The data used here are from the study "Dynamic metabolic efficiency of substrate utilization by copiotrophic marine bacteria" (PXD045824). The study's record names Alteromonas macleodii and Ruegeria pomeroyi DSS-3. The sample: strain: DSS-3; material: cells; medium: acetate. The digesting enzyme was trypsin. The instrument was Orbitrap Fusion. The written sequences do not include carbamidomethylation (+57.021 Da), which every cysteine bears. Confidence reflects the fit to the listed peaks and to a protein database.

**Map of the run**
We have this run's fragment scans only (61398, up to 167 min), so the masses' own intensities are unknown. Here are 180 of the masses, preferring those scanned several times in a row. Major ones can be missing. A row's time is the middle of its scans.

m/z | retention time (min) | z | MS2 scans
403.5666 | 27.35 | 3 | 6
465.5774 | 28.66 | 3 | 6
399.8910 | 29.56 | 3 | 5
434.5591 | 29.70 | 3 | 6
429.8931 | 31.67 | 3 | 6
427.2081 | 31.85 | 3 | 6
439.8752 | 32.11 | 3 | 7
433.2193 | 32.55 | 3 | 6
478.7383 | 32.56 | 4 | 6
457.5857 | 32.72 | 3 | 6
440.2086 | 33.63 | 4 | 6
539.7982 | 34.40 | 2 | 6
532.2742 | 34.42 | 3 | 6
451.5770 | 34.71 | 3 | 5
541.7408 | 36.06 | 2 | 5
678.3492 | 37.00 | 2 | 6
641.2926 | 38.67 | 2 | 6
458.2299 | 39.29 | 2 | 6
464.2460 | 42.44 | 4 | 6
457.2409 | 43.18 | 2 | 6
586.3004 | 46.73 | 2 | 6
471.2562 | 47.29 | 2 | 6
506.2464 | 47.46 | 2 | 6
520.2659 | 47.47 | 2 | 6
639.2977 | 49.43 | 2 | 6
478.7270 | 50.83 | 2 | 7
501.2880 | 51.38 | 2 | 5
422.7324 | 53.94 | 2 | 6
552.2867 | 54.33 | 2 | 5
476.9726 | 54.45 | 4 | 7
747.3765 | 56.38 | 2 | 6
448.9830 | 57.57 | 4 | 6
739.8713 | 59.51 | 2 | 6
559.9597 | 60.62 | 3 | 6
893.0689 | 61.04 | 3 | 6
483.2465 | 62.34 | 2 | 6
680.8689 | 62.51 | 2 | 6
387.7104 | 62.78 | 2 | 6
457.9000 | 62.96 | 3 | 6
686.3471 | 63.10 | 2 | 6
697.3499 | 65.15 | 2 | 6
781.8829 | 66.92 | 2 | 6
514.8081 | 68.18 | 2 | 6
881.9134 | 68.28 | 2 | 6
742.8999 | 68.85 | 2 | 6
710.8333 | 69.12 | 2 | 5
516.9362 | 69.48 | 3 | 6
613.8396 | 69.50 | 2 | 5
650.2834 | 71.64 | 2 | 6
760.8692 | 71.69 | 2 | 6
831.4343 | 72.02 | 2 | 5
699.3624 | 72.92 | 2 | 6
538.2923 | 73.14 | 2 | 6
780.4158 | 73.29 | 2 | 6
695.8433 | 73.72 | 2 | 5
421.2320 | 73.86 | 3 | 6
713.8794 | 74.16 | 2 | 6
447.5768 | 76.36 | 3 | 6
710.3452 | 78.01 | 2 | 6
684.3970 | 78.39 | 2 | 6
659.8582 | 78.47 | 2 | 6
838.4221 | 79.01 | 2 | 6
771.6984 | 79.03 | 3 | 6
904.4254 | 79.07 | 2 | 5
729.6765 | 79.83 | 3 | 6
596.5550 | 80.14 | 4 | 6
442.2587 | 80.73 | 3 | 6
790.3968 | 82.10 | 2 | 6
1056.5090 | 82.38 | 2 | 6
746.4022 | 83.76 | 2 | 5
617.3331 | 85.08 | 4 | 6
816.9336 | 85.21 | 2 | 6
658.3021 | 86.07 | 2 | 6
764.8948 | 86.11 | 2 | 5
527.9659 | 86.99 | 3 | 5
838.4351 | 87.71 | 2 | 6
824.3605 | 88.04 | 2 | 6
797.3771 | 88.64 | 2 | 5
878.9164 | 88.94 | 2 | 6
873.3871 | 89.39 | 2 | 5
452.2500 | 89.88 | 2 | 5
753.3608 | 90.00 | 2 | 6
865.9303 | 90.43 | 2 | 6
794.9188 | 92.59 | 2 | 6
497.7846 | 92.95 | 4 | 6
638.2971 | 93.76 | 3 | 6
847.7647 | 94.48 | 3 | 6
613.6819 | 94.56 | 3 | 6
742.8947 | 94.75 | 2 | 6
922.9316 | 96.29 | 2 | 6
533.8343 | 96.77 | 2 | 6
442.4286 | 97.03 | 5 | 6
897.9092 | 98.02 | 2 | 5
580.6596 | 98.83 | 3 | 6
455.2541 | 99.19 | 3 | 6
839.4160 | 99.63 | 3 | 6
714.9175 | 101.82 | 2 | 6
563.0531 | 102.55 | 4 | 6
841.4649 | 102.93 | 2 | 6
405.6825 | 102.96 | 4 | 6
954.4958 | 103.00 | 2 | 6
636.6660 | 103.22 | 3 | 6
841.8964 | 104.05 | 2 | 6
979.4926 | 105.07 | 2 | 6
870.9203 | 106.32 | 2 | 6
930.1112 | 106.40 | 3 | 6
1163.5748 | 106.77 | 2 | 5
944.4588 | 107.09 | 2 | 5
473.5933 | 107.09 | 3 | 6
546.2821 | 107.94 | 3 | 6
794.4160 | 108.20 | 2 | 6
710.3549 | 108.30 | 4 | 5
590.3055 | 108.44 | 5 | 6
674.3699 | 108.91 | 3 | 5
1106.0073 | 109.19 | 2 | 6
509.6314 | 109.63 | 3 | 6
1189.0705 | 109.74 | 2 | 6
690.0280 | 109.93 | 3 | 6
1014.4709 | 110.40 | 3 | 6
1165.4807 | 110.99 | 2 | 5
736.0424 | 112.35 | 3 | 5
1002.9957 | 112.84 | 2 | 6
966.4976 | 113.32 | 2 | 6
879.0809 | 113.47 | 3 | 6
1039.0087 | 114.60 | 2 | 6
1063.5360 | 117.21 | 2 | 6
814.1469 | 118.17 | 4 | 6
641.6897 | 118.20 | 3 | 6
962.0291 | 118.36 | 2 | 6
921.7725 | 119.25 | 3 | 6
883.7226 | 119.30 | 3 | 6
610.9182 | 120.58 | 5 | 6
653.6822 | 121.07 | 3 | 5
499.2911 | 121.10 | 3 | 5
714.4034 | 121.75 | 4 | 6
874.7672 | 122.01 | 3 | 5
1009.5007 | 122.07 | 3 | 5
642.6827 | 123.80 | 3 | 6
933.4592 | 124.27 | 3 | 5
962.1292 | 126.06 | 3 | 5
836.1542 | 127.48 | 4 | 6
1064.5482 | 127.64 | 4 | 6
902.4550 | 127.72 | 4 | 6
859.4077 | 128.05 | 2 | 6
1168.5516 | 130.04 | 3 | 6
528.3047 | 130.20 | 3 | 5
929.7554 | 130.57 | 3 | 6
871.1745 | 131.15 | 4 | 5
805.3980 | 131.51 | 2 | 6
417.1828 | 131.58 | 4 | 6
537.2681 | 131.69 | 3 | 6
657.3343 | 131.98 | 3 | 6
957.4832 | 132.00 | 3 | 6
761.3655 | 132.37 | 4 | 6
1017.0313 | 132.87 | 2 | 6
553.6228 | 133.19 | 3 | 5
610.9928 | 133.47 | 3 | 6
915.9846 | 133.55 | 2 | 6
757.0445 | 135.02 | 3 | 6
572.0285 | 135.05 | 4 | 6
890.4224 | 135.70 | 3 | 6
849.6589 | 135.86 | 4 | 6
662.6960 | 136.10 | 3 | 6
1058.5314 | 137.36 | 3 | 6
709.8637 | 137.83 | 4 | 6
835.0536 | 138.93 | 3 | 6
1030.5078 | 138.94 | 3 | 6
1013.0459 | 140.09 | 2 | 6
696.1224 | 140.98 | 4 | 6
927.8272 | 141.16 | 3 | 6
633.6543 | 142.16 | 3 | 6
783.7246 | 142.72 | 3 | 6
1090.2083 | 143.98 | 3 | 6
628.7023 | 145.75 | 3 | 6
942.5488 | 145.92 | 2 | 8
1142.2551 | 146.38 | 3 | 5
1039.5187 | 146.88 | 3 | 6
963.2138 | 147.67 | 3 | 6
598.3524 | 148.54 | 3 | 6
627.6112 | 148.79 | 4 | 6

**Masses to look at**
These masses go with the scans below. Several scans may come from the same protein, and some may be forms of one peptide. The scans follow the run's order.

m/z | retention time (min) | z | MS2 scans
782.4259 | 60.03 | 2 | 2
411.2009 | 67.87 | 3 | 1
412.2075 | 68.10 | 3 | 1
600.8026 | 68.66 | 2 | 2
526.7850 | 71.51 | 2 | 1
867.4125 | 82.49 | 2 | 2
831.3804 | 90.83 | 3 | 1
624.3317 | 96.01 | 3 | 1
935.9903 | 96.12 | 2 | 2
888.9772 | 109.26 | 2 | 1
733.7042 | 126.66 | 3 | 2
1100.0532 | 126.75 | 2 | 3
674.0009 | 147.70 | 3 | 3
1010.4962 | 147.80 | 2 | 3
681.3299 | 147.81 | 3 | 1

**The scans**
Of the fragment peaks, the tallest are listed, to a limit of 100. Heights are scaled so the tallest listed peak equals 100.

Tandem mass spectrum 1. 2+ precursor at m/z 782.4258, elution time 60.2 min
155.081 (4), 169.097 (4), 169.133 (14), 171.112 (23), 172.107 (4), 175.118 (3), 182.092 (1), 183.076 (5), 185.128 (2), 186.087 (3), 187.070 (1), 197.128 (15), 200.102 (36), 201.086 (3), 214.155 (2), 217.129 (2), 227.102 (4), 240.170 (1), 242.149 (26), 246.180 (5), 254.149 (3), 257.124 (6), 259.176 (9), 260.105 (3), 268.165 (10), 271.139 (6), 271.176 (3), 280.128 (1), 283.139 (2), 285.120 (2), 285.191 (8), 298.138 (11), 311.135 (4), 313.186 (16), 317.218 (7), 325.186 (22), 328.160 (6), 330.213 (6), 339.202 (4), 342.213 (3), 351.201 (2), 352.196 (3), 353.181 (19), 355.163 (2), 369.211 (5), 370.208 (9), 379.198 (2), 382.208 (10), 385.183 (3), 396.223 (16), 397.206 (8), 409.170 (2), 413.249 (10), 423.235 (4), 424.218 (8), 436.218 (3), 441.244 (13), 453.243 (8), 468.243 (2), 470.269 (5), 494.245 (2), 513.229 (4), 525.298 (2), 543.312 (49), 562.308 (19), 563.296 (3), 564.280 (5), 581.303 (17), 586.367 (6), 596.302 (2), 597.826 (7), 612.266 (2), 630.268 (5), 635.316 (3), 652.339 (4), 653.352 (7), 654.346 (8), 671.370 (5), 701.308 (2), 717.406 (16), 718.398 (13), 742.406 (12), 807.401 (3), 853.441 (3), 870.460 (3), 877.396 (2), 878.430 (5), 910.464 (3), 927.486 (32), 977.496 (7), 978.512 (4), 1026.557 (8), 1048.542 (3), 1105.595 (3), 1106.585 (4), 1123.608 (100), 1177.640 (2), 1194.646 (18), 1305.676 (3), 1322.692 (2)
Annotated peaks:
1123.608  y11
543.312  y5
200.102  internal AQ
927.486  y9
242.149  b3
171.112  b2
325.186  internal APVG
353.181  b4-NH3
562.308  y11 2+
1194.646  y12
581.303  internal PVGQAQ
313.186  internal LAQ
396.223  internal QAPV
197.128  internal PV
169.133  internal PV-CO
441.244  b5
742.406  y7
298.138  internal PEA
268.165  internal APV
413.249  a5
382.208  internal PVGQ
370.208  b4
424.218  b5-NH3
654.346  y6-NH3
453.243  internal PVGQA
397.206  internal PEAV
1026.557  y10
597.826  y12 2+
317.218  y3
271.139  internal AQA
328.160  internal QAQ
257.124  internal GQA
671.370  y6
246.180  y2
183.076  internal EA-H2O
423.235  b5-H2O
1106.585  y11-NH3
227.102  internal PE
172.107  internal AQ-CO
169.097  internal AP
201.086  internal EA
342.213  a4
870.460  y8
385.183  internal GQAQ
254.149  internal PVG
352.196  b4-H2O
1105.595  y11-H2O
853.441  y8-NH3
910.464  y9-NH3
186.087  internal GQ
1305.676  y13-NH3
355.163  internal QPE
1322.692  y13
185.128  internal LA
525.298  y5-H2O
214.155  a3
280.128  internal PEA-H2O
Possible sequences:
1) GLAQAPVGQAQPEAVK | confident, 99%
Protein: YHS domain protein (SPO0954, Q5LUU8)

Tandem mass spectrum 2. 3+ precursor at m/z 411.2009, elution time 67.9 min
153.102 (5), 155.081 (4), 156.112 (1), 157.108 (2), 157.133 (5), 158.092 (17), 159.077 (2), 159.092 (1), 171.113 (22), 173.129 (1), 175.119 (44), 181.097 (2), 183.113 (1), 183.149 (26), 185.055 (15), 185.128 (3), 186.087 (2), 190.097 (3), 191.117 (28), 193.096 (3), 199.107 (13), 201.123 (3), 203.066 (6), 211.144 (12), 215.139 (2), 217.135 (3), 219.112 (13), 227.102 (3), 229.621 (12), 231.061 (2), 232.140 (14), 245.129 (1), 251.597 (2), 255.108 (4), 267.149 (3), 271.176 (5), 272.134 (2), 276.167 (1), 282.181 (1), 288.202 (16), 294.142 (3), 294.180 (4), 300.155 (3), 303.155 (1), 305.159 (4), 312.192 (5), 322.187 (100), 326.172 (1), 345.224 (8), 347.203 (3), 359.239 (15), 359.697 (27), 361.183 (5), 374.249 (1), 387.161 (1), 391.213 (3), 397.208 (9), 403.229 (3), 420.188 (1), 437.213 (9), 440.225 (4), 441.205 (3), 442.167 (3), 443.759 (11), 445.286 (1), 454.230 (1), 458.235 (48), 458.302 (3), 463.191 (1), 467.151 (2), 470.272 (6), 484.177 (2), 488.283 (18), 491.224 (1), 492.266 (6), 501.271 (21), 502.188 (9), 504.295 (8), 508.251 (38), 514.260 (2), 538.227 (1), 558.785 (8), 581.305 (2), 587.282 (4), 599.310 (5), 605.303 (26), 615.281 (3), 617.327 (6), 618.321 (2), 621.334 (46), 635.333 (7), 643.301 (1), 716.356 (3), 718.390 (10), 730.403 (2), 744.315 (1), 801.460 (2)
Annotated peaks:
175.119  y1
501.271  y8 2+
488.283  y4
158.092  y1-NH3
288.202  y2
359.239  y3
443.759  y7 2+
502.188  b4
558.785  y9 2+
617.327  y5
203.066  a2
470.272  y4-H2O
492.266  y8-H2O 2+
599.310  y5-H2O
271.176  y2-NH3
231.061  b2
730.403  y6
514.260  internal DRLE
484.177  b4-H2O
157.108  y1-H2O
251.597  b4 2+
744.315  b6
387.161  internal DDR
Possible sequences:
1) DDDRLEEALR | confident, 99%
Protein: Metallo-beta-lactamase family protein (SPO2760, Q5LPT9)
Looks chimeric with: TPLADFR/2 at m/z 410.22, with b2 199.107, b3 312.192, y2 322.187, y3 437.213, y4 508.251, y5 621.334, y6 718.390

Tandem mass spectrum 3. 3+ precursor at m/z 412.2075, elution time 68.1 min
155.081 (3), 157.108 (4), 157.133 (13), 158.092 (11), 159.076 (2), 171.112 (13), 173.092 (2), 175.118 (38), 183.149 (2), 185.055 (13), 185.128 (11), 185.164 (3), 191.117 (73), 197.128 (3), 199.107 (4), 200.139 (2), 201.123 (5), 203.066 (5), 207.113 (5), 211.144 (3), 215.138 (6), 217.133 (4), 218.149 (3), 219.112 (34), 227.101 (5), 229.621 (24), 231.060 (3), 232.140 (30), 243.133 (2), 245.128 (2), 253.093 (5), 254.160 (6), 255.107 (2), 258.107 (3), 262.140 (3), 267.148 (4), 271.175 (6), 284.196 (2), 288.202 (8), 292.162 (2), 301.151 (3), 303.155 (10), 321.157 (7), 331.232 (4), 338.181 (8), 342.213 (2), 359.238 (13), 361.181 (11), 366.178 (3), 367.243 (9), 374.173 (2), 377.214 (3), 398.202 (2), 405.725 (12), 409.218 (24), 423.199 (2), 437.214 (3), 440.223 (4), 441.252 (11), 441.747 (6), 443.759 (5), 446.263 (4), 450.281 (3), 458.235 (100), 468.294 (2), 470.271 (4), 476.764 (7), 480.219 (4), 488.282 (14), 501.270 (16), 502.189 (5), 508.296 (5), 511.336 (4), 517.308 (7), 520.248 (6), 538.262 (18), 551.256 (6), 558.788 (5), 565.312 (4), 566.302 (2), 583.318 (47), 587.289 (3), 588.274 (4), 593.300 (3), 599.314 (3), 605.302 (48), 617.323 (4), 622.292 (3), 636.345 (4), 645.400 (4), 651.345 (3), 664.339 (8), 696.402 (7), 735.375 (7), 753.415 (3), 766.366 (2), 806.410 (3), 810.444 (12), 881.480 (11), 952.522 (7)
Annotated peaks:
175.118  y1
501.270  y8 2+
488.282  y4
359.238  y3
158.092  y1-NH3
288.202  y2
271.175  y2-NH3
203.066  a2
558.788  y9 2+
443.759  y7 2+
502.189  b4
617.323  y5
157.108  y1-H2O
470.271  y4-H2O
231.060  b2
599.314  y5-H2O
342.213  y3-NH3
Possible sequences:
1) DDDRLEEALR selected as M+3 | fairly confident, 90%
Protein: Metallo-beta-lactamase family protein (SPO2760, Q5LPT9)

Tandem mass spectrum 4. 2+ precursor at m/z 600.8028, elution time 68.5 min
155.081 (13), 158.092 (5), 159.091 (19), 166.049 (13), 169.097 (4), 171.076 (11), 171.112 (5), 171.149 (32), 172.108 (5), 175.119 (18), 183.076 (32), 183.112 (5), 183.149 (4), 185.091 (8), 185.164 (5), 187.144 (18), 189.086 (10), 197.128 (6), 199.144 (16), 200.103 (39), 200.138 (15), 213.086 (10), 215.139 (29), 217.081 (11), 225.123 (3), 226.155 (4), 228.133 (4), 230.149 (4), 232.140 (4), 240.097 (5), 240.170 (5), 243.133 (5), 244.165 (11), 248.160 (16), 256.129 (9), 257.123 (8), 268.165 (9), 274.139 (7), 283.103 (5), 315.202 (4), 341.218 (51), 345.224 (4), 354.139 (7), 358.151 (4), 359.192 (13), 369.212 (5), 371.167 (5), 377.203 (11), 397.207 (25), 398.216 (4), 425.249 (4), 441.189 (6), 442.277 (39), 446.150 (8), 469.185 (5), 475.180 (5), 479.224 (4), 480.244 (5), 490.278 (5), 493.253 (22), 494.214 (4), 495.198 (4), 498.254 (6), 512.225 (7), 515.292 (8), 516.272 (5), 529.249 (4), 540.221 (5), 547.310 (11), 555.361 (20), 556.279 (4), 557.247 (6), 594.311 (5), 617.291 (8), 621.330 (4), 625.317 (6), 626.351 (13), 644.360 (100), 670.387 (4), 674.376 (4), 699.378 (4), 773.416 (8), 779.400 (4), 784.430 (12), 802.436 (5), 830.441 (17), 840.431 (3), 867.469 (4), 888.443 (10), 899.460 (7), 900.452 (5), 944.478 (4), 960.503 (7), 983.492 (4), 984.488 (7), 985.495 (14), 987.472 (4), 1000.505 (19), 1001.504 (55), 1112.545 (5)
Annotated peaks:
644.360  y6
1001.504  y9
200.103  b2
183.076  b2-NH3
397.207  internal PGIE
159.091  imm(W)
830.441  y7
248.160  y2
359.192  y3-H2O
626.351  y6-H2O
547.310  y5
377.203  y3
268.165  internal PGI
257.123  b3
354.139  b4-NH3
557.247  b5
498.254  internal PGIET
172.108  a2
371.167  b4
240.097  b3-NH3
540.221  b5-NH3
1112.545  y10-NH3
983.492  y9-H2O
529.249  a5
358.151  internal GNW
230.149  y2-H2O
556.279  y10-H2O 2+
944.478  y8
Possible sequences:
1) AQGNWPGIETK | confident, 99%
Protein: YHS domain protein (SPO0954, Q5LUU8)
Looks chimeric with: VVTDNDIPLGR/2 at m/z 599.82, with y1 175.119, b2 199.144, y2 232.140, y3 345.224, y4 442.277, y5 555.361, y6 670.387, y7 784.430, y8 899.460, y9 1000.505

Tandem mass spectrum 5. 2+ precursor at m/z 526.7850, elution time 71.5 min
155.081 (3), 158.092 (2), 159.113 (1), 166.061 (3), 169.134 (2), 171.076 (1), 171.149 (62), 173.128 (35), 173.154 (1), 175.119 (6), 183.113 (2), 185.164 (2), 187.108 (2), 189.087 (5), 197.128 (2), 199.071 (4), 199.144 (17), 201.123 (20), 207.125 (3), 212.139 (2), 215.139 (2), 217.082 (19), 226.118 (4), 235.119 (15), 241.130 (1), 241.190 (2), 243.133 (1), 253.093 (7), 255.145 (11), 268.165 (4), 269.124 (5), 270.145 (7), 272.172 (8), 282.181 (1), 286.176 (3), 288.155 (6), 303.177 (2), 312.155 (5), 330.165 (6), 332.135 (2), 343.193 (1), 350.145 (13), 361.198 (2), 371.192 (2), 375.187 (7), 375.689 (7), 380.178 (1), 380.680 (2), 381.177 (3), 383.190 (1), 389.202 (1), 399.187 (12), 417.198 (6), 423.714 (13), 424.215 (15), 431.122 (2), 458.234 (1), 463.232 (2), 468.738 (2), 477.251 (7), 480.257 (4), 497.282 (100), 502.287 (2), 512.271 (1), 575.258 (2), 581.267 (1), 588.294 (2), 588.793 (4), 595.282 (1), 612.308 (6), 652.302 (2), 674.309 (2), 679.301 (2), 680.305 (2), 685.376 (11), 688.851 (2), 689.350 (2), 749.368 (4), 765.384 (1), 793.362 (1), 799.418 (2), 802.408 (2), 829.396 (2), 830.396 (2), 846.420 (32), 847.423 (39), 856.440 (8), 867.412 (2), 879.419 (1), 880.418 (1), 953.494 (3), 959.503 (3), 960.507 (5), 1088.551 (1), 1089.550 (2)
Annotated peaks:
685.376  y5
856.440  y7
477.251  y8 2+
175.119  y1
953.494  y8
361.198  y2
799.418  y6
158.092  y1-NH3
197.128  b2
169.134  a2
468.738  y8-NH3 2+
343.193  y5 2+
Possible sequences:
1) VPGNPNLWR | fairly confident, 90%
Protein: YHS domain protein (SPO0954, Q5LUU8)

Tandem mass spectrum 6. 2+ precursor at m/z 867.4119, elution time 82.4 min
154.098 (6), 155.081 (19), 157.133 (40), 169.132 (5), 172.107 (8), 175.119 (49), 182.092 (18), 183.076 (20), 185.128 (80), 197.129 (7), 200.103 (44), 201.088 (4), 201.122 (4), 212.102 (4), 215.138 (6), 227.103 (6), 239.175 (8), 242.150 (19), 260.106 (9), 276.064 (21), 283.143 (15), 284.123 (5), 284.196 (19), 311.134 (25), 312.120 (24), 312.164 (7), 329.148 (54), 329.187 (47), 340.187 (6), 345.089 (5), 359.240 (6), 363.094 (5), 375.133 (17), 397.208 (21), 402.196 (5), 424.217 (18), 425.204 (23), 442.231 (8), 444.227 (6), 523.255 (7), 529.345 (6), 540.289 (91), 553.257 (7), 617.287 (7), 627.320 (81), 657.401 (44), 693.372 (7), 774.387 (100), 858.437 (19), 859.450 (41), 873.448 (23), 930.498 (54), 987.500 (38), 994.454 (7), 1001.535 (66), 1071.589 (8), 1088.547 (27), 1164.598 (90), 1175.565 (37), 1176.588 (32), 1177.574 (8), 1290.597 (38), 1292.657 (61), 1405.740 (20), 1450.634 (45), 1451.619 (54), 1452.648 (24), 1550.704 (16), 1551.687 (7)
Annotated peaks:
774.387  y7
540.289  y5
627.320  y6
185.128  b2
175.119  y1
1450.634  y13
157.133  a2
1290.597  y12
987.500  y9
1088.547  y10
873.448  y8
276.064  internal CD
284.196  b3
155.081  internal PG
375.133  internal VCD
260.106  internal VC
312.164  y3-NH3
444.227  b4
402.196  internal STNV
363.094  internal CDS
212.102  internal PN
Possible sequences:
1) ALVCDSTNVFSPNPGR | fairly confident, 90%
Protein: Metallo-beta-lactamase family protein (SPO2760, Q5LPT9)

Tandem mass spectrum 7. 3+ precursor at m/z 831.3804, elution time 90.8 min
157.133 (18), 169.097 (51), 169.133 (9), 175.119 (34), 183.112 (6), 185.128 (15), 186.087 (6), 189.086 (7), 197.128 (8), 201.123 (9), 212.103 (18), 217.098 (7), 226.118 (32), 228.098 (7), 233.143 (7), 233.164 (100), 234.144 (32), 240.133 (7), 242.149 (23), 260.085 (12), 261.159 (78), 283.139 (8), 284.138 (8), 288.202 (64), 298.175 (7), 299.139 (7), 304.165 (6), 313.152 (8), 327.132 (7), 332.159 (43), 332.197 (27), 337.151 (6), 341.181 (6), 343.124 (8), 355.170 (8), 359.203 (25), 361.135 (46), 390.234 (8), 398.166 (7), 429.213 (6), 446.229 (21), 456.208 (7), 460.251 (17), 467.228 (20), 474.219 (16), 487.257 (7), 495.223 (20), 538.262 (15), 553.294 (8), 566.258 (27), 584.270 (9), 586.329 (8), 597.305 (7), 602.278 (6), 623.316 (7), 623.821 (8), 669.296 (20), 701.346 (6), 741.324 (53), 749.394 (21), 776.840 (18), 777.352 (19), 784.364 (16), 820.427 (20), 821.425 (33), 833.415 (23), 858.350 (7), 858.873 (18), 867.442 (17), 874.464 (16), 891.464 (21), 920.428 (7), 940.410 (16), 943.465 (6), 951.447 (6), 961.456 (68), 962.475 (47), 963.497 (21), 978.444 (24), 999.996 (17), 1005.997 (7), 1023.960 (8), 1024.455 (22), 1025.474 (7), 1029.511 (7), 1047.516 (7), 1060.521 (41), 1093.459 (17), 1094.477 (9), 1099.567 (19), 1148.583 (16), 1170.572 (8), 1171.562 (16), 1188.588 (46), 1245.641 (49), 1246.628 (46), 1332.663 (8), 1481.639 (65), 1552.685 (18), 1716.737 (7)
Annotated peaks:
233.164  a2
261.159  b2
1481.639  y13
741.324  y13 2+
332.159  internal PAY
234.144  y2
332.197  b3
566.258  internal PAYYA
978.444  y9
495.223  internal PAYY
1552.685  y14
776.840  y14 2+
1093.459  y10
784.364  y7
1023.960  y18 2+
283.139  internal ANP
553.294  y5
390.234  y4
597.305  b6-NH3
429.213  b4-NH3
Possible sequences:
1) FLANPAYYAPQYDGHCAYGVSK | confident, 99%
Protein: YHS domain protein (SPO0954, Q5LUU8)
Looks chimeric with: ALGSSPWAAAYVQPSR/2 at m/z 830.92, with y1 175.119, b2 185.128, b3 242.149, y3 359.203, y5 586.329, y6 749.394, y7 820.427, y8 891.464, y10 1148.583, y11 1245.641, y12 1332.663

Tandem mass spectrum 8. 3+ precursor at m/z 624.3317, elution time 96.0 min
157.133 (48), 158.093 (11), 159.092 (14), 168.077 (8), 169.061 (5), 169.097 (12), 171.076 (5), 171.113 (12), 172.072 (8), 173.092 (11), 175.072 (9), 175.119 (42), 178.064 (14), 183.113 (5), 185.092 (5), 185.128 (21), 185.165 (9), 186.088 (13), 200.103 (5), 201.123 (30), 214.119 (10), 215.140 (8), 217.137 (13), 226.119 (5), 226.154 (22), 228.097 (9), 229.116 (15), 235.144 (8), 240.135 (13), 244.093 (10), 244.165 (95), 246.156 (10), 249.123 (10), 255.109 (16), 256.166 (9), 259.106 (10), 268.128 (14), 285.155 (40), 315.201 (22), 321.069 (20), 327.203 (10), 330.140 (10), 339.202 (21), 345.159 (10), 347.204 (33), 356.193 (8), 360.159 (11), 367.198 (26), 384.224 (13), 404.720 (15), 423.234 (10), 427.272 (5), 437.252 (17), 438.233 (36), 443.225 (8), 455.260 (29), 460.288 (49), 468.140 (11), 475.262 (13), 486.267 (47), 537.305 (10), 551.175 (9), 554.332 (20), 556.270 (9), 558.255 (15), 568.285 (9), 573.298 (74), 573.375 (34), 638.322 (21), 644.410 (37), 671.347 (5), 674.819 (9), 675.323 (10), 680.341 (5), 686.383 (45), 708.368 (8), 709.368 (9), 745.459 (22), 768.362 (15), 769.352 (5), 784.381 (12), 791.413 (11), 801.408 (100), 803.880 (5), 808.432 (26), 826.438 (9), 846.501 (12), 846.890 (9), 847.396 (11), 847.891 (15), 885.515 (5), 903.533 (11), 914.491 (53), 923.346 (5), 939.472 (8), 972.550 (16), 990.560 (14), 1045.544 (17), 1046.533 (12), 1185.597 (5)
Annotated peaks:
801.408  y8
244.165  y2
573.298  y6
914.491  y9
486.267  y5
686.383  y7
285.155  b3
438.233  b5-NH3
201.123  internal LS
455.260  b5
808.432  b9-H2O
367.198  b4-NH3
315.201  y3
226.154  y2-H2O
554.332  b6
437.252  b5-H2O
229.116  internal LD
268.128  b3-NH3
384.224  b4
186.088  b2
171.113  internal VA
784.381  y8-NH3
169.097  internal AP
360.159  internal MLD
158.093  a2
259.106  internal SGN
214.119  internal VN
537.305  b6-NH3
327.203  internal GVVA
330.140  internal SGNA
826.438  b9
256.166  internal GVV
556.270  y6-NH3
168.077  b2-H2O
172.072  internal NG
708.368  b8-NH3
939.472  b10-H2O
169.061  b2-NH3
183.113  internal LS-H2O
1185.597  b12
Possible sequences:
1) QGVVAVNGTMLDLSGNAPK | fairly confident, 90%
Protein: Metallo-beta-lactamase family protein (SPO2760, Q5LPT9)

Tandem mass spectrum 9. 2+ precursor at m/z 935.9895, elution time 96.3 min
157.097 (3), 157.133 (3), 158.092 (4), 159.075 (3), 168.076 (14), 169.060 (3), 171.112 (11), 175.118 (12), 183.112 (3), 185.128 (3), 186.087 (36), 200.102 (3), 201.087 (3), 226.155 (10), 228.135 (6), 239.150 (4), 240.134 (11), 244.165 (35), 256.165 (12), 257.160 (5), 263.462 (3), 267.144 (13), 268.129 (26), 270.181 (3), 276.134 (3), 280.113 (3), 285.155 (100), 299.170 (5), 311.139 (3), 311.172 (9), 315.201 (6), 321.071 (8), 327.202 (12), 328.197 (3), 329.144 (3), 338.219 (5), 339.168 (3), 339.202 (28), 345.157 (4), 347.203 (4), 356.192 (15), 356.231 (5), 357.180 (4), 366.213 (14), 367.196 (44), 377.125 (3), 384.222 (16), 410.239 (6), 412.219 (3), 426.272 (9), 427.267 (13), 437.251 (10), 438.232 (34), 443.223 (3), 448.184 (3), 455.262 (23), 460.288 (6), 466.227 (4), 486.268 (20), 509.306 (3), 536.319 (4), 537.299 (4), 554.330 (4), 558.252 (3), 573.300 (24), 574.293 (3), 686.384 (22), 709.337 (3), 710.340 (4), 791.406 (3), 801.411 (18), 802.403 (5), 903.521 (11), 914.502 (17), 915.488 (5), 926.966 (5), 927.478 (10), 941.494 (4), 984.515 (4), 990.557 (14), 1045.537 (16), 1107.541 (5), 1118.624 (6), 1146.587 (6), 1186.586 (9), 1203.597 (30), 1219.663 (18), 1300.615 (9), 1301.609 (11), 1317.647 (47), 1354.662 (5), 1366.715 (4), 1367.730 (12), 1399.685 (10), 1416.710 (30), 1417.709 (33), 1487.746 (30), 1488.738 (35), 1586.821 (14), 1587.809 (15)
The same neutral mass as scan 8, in a different charge state and at about the same time. Shared peaks include scan 8's b6, y2, y3, y5, y6, y7, y8 and y9.
Annotated peaks:
285.155  b3
1317.647  y13
367.196  b4-NH3
186.087  b2
244.165  y2
1488.738  y15 isotope
438.232  b5-NH3
1417.709  y14 isotope
1416.710  y14
1203.597  y12
1487.746  y15
268.129  b3-NH3
573.300  y6
455.262  b5
686.384  y7
486.268  y5
801.411  y8
914.502  y9
384.222  b4
1045.537  y10
168.076  b2-H2O
366.213  b4-H2O
1586.821  y16
267.144  b3-H2O
427.267  a5
327.202  internal GVVA
256.165  internal GVV
171.112  internal VA
1301.609  y13-NH3 isotope
927.478  parent-NH3 2+
437.251  b5-H2O
226.155  y2-H2O
1399.685  y14-NH3
1300.615  y13-NH3
1186.586  y12-NH3
1146.587  y11
315.201  y3
257.160  a3
356.231  a4
554.330  b6
537.299  b6-NH3
536.319  b6-H2O
158.092  a2
169.060  b2-NH3
270.181  internal VVA
157.097  internal GV
412.219  y4-NH3
159.075  internal GT
Possible sequences:
1) QGVVAVNGTMLDLSGNAPK | confident, 99%
Protein: Metallo-beta-lactamase family protein (SPO2760, Q5LPT9)

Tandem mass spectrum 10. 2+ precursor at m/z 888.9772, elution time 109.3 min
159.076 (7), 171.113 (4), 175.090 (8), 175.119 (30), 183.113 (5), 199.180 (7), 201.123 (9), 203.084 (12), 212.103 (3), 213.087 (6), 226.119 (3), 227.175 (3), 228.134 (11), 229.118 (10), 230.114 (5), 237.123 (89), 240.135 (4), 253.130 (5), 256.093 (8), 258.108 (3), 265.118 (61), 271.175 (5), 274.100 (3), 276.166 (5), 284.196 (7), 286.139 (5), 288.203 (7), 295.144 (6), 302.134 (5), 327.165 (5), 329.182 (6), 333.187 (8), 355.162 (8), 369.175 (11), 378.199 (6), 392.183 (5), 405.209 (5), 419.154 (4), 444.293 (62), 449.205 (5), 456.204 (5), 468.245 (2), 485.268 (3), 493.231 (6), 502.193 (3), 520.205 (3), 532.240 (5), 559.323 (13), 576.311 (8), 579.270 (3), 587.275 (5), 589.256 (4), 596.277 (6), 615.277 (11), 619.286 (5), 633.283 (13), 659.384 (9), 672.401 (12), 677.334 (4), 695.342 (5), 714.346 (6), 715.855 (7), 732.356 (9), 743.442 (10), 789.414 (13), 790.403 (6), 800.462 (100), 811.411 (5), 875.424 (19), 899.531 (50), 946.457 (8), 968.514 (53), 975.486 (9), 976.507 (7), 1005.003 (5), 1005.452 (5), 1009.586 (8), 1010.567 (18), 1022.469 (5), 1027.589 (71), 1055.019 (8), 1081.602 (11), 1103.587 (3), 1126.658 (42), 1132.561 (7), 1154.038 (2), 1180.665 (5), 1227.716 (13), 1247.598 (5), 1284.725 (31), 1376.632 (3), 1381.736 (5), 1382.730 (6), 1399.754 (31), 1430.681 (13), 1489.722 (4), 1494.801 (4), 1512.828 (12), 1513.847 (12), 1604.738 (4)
Annotated peaks:
800.462  y8
237.123  a2
1027.589  y10
444.293  y4
265.118  b2
899.531  y9
1126.658  y11
1399.754  y14
1284.725  y13
175.119  y1
1010.567  y10-NH3
633.283  b6-H2O
559.323  y5
1227.716  y12
672.401  y6
1512.828  y15
228.134  internal VQ
743.442  y7
229.118  internal LD
732.356  b7-H2O
201.123  internal TV
1009.586  y10-H2O
288.203  y2
159.076  internal GT
493.231  b4
1382.730  y14-NH3
378.199  b3
1381.736  y14-H2O
271.175  y2-NH3
532.240  b5-H2O
183.113  internal TV-H2O
286.139  internal LDG
449.205  internal YLDG
392.183  internal YLD
Possible sequences:
1) TYLDGTVQVGALDGVIR | confident, 99%
Protein: Metallo-beta-lactamase family protein (SPO2760, Q5LPT9)
Looks chimeric with: AGISFGKDDMVIPDDKWGIVDETR/3 at m/z 888.77, with y2 276.166, b4 329.182, y3 405.209, y7 789.414, y8 975.486, y9 1103.587, y12 1430.681

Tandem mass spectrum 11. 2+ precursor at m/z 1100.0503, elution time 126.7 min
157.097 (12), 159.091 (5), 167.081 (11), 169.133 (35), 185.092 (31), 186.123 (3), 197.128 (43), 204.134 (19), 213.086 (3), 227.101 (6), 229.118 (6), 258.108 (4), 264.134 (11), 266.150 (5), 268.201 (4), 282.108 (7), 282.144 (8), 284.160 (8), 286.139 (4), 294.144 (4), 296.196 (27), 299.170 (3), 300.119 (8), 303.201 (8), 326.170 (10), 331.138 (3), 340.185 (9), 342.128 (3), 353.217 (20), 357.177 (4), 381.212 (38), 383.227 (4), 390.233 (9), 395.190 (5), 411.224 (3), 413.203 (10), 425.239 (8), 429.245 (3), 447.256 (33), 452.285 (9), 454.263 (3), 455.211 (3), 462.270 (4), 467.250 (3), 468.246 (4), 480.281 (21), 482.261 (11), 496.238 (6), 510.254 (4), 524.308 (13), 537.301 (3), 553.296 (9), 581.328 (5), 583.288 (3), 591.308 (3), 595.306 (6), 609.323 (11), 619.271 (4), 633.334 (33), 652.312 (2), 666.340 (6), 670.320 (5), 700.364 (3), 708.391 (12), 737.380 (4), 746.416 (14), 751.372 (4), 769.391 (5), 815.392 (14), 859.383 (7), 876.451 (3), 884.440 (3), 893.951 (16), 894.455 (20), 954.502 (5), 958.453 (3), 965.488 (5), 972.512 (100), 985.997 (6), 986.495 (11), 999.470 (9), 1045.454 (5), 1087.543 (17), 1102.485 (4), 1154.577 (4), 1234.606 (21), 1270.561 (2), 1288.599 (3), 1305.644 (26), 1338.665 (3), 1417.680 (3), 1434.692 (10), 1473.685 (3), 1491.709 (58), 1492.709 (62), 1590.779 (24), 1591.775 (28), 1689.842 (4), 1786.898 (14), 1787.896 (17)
Annotated peaks:
972.512  y9
1492.709  y14 isotope
1491.709  y14
197.128  internal PV
381.212  internal PSPV
169.133  internal PV-CO
447.256  y5
633.334  y6
185.092  internal PS
1591.775  y15 isotope
296.196  internal PVV
1305.644  y12
1590.779  y15
1234.606  y11
480.281  internal PSPVV
894.455  b9
353.217  internal PVVG
204.134  y2
1087.543  y10
1787.896  y17 isotope
893.951  y17 2+
1786.898  y17
746.416  y7
708.391  b7
157.097  internal VG
482.261  a5
167.081  internal PS-H2O
986.495  y19 2+ isotope
264.134  internal PSP-H2O
609.323  b6
413.203  b4
1434.692  y13
326.170  b3
390.233  y4
340.185  internal PEL
553.296  internal PVVGEA
303.201  y3
300.119  internal DPS
282.144  internal PSP
284.160  internal SPV
282.108  internal DPS-H2O
229.118  b2
985.997  y19 2+
227.101  internal PE
266.150  internal SPV-H2O
395.190  b4-H2O
159.091  imm(W)
670.320  internal PELWGS
954.502  y9-H2O
581.328  a6
965.488  b10
258.108  internal GEA
510.254  b5
1689.842  y16
357.177  internal VGEA
383.227  internal SPVV
286.139  internal VGE
213.086  internal DP
537.301  internal PSPVVG
876.451  b9-H2O
1473.685  y14-H2O
455.211  internal DPEL
342.128  internal DPE
583.288  internal PELWG
591.308  b6-H2O
429.245  y5-H2O
186.123  y2-H2O
331.138  internal WGS
Possible sequences:
1) LDPSPVVGEAFDPELWGSVGK | confident, 99%
Protein: Metallo-beta-lactamase family protein (SPO2760, Q5LPT9)

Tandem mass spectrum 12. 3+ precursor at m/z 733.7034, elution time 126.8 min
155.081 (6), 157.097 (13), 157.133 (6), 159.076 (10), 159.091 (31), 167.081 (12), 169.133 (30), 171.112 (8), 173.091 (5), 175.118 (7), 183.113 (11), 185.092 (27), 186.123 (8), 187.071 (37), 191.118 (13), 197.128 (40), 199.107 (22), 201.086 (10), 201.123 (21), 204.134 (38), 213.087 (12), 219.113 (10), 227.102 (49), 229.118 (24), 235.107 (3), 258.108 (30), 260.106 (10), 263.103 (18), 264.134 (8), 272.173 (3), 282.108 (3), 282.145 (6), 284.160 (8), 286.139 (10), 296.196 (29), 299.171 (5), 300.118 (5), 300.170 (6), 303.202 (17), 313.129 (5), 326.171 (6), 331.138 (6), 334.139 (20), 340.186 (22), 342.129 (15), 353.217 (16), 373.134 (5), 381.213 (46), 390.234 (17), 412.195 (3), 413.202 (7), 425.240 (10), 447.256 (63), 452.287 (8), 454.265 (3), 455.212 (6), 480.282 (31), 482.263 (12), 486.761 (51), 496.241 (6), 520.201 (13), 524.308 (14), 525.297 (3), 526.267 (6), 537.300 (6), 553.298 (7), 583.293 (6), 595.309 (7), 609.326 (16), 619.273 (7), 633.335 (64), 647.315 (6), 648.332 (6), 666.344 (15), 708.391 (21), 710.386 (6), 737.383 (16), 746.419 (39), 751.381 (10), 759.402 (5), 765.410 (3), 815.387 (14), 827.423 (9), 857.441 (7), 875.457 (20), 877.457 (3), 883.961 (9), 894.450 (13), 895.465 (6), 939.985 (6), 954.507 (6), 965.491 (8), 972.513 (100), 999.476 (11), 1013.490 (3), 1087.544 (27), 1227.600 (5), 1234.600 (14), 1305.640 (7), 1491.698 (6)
Same neutral mass as scan 11, at another charge and at about the same time. Shared peaks include that scan's y5, y6, y7, y9, y10, y11, y12 and y14.
Annotated peaks:
972.513  y9
633.335  y6
447.256  y5
486.761  y9 2+
227.102  internal PE
381.213  internal PSPV
197.128  internal PV
746.419  y7
204.134  y2
187.071  internal GE
480.282  internal PSPVV
159.091  imm(W)
258.108  internal GEA
169.133  internal PV-CO
296.196  internal PVV
1087.544  y10
185.092  internal PS
229.118  b2
340.186  internal PEL
199.107  internal PE-CO
708.391  b7
201.123  a2
334.139  internal AFD
875.457  y8
263.103  internal FD
303.202  y3
390.234  y4
353.217  internal PVVG
609.326  b6
342.129  internal DPE
1234.600  y11
894.450  b9
157.097  internal VG
191.118  internal AF-CO
213.087  internal DP
482.263  internal PVVGE
167.081  internal PS-H2O
286.139  internal VGE
201.086  internal EA
219.113  internal AF
159.076  internal GE-CO
965.491  b10
186.123  y2-H2O
264.134  internal PSP-H2O
284.160  internal SPV
553.298  internal PVVGEA
413.202  b4
1305.640  y12
331.138  internal WGS
326.171  b3
537.300  internal PSPVVG
455.212  internal DPEL
526.267  internal PELW
300.170  internal LW
1491.698  y14
282.145  internal PSP
954.507  y9-H2O
173.091  internal EA-CO
300.118  internal DPS
313.129  internal WGS-H2O
272.173  internal LW-CO
765.410  b8
235.107  internal FD-CO
282.108  internal DPS-H2O
Possible sequences:
1) LDPSPVVGEAFDPELWGSVGK | confident, 99%
Protein: Metallo-beta-lactamase family protein (SPO2760, Q5LPT9)

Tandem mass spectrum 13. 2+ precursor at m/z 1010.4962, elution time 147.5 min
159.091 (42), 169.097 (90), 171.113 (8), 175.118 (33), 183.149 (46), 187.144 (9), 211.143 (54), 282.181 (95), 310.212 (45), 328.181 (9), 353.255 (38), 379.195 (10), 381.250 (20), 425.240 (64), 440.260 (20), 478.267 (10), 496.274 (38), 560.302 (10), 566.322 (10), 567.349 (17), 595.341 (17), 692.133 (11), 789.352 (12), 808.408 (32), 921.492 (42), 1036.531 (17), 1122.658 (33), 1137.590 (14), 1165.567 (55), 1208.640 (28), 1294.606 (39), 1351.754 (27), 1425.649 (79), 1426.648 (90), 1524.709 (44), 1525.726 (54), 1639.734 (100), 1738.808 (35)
Annotated peaks:
1639.734  y13
282.181  b3
1426.648  y11 isotope
169.097  b2
1425.649  y11
425.240  internal PLVD
1165.567  y9
1525.726  y12 isotope
211.143  internal PL
183.149  internal PL-CO
310.212  internal PLV
1524.709  y12
921.492  y7
1294.606  y10
353.255  a4
496.274  b5
1738.808  y14
175.118  y1
808.408  y6
381.250  b4
1036.531  y8
595.341  b6
567.349  a6
478.267  b5-H2O
Possible sequences:
1) APLVDVMEEDLNQFLMR | confident, 99%
Protein: Metallo-beta-lactamase family protein (SPO2760, Q5LPT9)

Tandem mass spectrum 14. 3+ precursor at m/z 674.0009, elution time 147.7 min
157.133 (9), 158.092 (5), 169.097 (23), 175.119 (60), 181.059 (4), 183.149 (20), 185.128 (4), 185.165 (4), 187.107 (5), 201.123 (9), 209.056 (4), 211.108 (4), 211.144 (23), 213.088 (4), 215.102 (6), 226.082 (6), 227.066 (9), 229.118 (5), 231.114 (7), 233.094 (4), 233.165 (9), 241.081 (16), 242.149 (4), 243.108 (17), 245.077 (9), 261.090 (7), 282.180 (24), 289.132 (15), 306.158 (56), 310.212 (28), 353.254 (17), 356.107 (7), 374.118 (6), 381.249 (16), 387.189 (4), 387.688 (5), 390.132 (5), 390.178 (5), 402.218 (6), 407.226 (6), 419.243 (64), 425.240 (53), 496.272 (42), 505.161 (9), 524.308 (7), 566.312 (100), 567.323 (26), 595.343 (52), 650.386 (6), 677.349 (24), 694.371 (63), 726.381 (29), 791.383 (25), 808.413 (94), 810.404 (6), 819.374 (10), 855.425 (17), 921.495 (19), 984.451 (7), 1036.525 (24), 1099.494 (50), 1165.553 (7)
The same neutral mass as scan 13, at another charge and at about the same time. The peaks in common include scan 13's b4, b5, b6, y1, y6, y7, y8 and y9.
Annotated peaks:
566.312  y4
808.413  y6
419.243  y3
694.371  y5
175.119  y1
306.158  y2
425.240  internal PLVD
595.343  b6
1099.494  b10
496.272  b5
726.381  b7
310.212  internal PLV
791.383  y6-NH3
677.349  y5-NH3
282.180  b3
1036.525  y8
211.144  internal PL
169.097  b2
183.149  internal PL-CO
921.495  y7
353.254  a4
243.108  internal NQ
855.425  b8
381.249  b4
289.132  y2-NH3
227.066  internal ED-H2O
245.077  internal ED
201.123  internal DL-CO
505.161  internal MEED
356.107  internal EED-H2O
261.090  internal ME
1165.553  y9
231.114  internal VM
524.308  internal PLVDV
402.218  y3-NH3
215.102  internal VD
374.118  internal EED
390.178  internal NQF
187.107  internal VD-CO
229.118  internal DL
158.092  y1-NH3
390.132  internal MEE
233.094  internal ME-CO
Possible sequences:
1) APLVDVMEEDLNQFLMR | confident, 99%
Protein: Metallo-beta-lactamase family protein (SPO2760, Q5LPT9)

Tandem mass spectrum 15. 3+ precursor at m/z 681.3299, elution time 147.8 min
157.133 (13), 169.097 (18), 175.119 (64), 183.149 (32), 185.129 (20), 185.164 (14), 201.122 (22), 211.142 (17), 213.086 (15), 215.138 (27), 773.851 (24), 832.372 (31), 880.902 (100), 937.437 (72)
Annotated peaks:
880.902  y14 2+
937.437  y15 2+
175.119  y1
183.149  internal PL-CO
773.851  y12 2+
169.097  b2
211.142  internal PL
Possible sequences:
1) APLVDVMEEDLNQFLMR, carrying a sodium ion in place of a proton (+21.982 Da) at an undetermined site | doubtful, 30%
2) RMLHKDSDIGDYDHLAR | doubtful, 10%
Protein: Metallo-beta-lactamase family protein (SPO2760, Q5LPT9), if the peptide is right

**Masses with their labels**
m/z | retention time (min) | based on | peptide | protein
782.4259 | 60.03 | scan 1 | GLAQAPVGQAQPEAVK | YHS domain protein (Q5LUU8)
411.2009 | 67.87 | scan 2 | DDDRLEEALR | Metallo-beta-lactamase family protein (Q5LPT9)
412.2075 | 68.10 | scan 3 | DDDRLEEALR selected as M+3 | Metallo-beta-lactamase family protein (Q5LPT9)
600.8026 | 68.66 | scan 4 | AQGNWPGIETK | YHS domain protein (Q5LUU8)
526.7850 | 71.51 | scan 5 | VPGNPNLWR | YHS domain protein (Q5LUU8)
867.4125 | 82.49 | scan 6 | ALVCDSTNVFSPNPGR | Metallo-beta-lactamase family protein (Q5LPT9)
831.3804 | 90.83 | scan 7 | FLANPAYYAPQYDGHCAYGVSK | YHS domain protein (Q5LUU8)
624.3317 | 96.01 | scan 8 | QGVVAVNGTMLDLSGNAPK | Metallo-beta-lactamase family protein (Q5LPT9)
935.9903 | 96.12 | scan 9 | QGVVAVNGTMLDLSGNAPK | Metallo-beta-lactamase family protein (Q5LPT9)
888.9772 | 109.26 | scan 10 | TYLDGTVQVGALDGVIR | Metallo-beta-lactamase family protein (Q5LPT9)
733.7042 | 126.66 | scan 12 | LDPSPVVGEAFDPELWGSVGK | Metallo-beta-lactamase family protein (Q5LPT9)
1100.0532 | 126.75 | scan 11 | LDPSPVVGEAFDPELWGSVGK | Metallo-beta-lactamase family protein (Q5LPT9)
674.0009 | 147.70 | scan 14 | APLVDVMEEDLNQFLMR | Metallo-beta-lactamase family protein (Q5LPT9)
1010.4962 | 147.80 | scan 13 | APLVDVMEEDLNQFLMR | Metallo-beta-lactamase family protein (Q5LPT9)
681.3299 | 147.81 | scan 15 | APLVDVMEEDLNQFLMR plus a sodium ion in place of a proton (+21.982 Da), site not determined (only a guess) | Metallo-beta-lactamase family protein (Q5LPT9), if the peptide is right

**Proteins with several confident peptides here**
- Scans 1, 4, 5 and 7: 4 peptides of YHS domain protein (SPO0954, Q5LUU8). These scans cover residues 44-59, 84-105, 109-117 and 146-156 of its 174 residues.
- Scans 2, 3, 6, 8, 9, 10, 11, 12, 13 and 14: 6 peptides of Metallo-beta-lactamase family protein (SPO2760, Q5LPT9). These scans cover residues 169-189, 194-209, 411-429, 439-455, 497-513 and 521-530 of its 555 residues. Scan 15 may belong here too.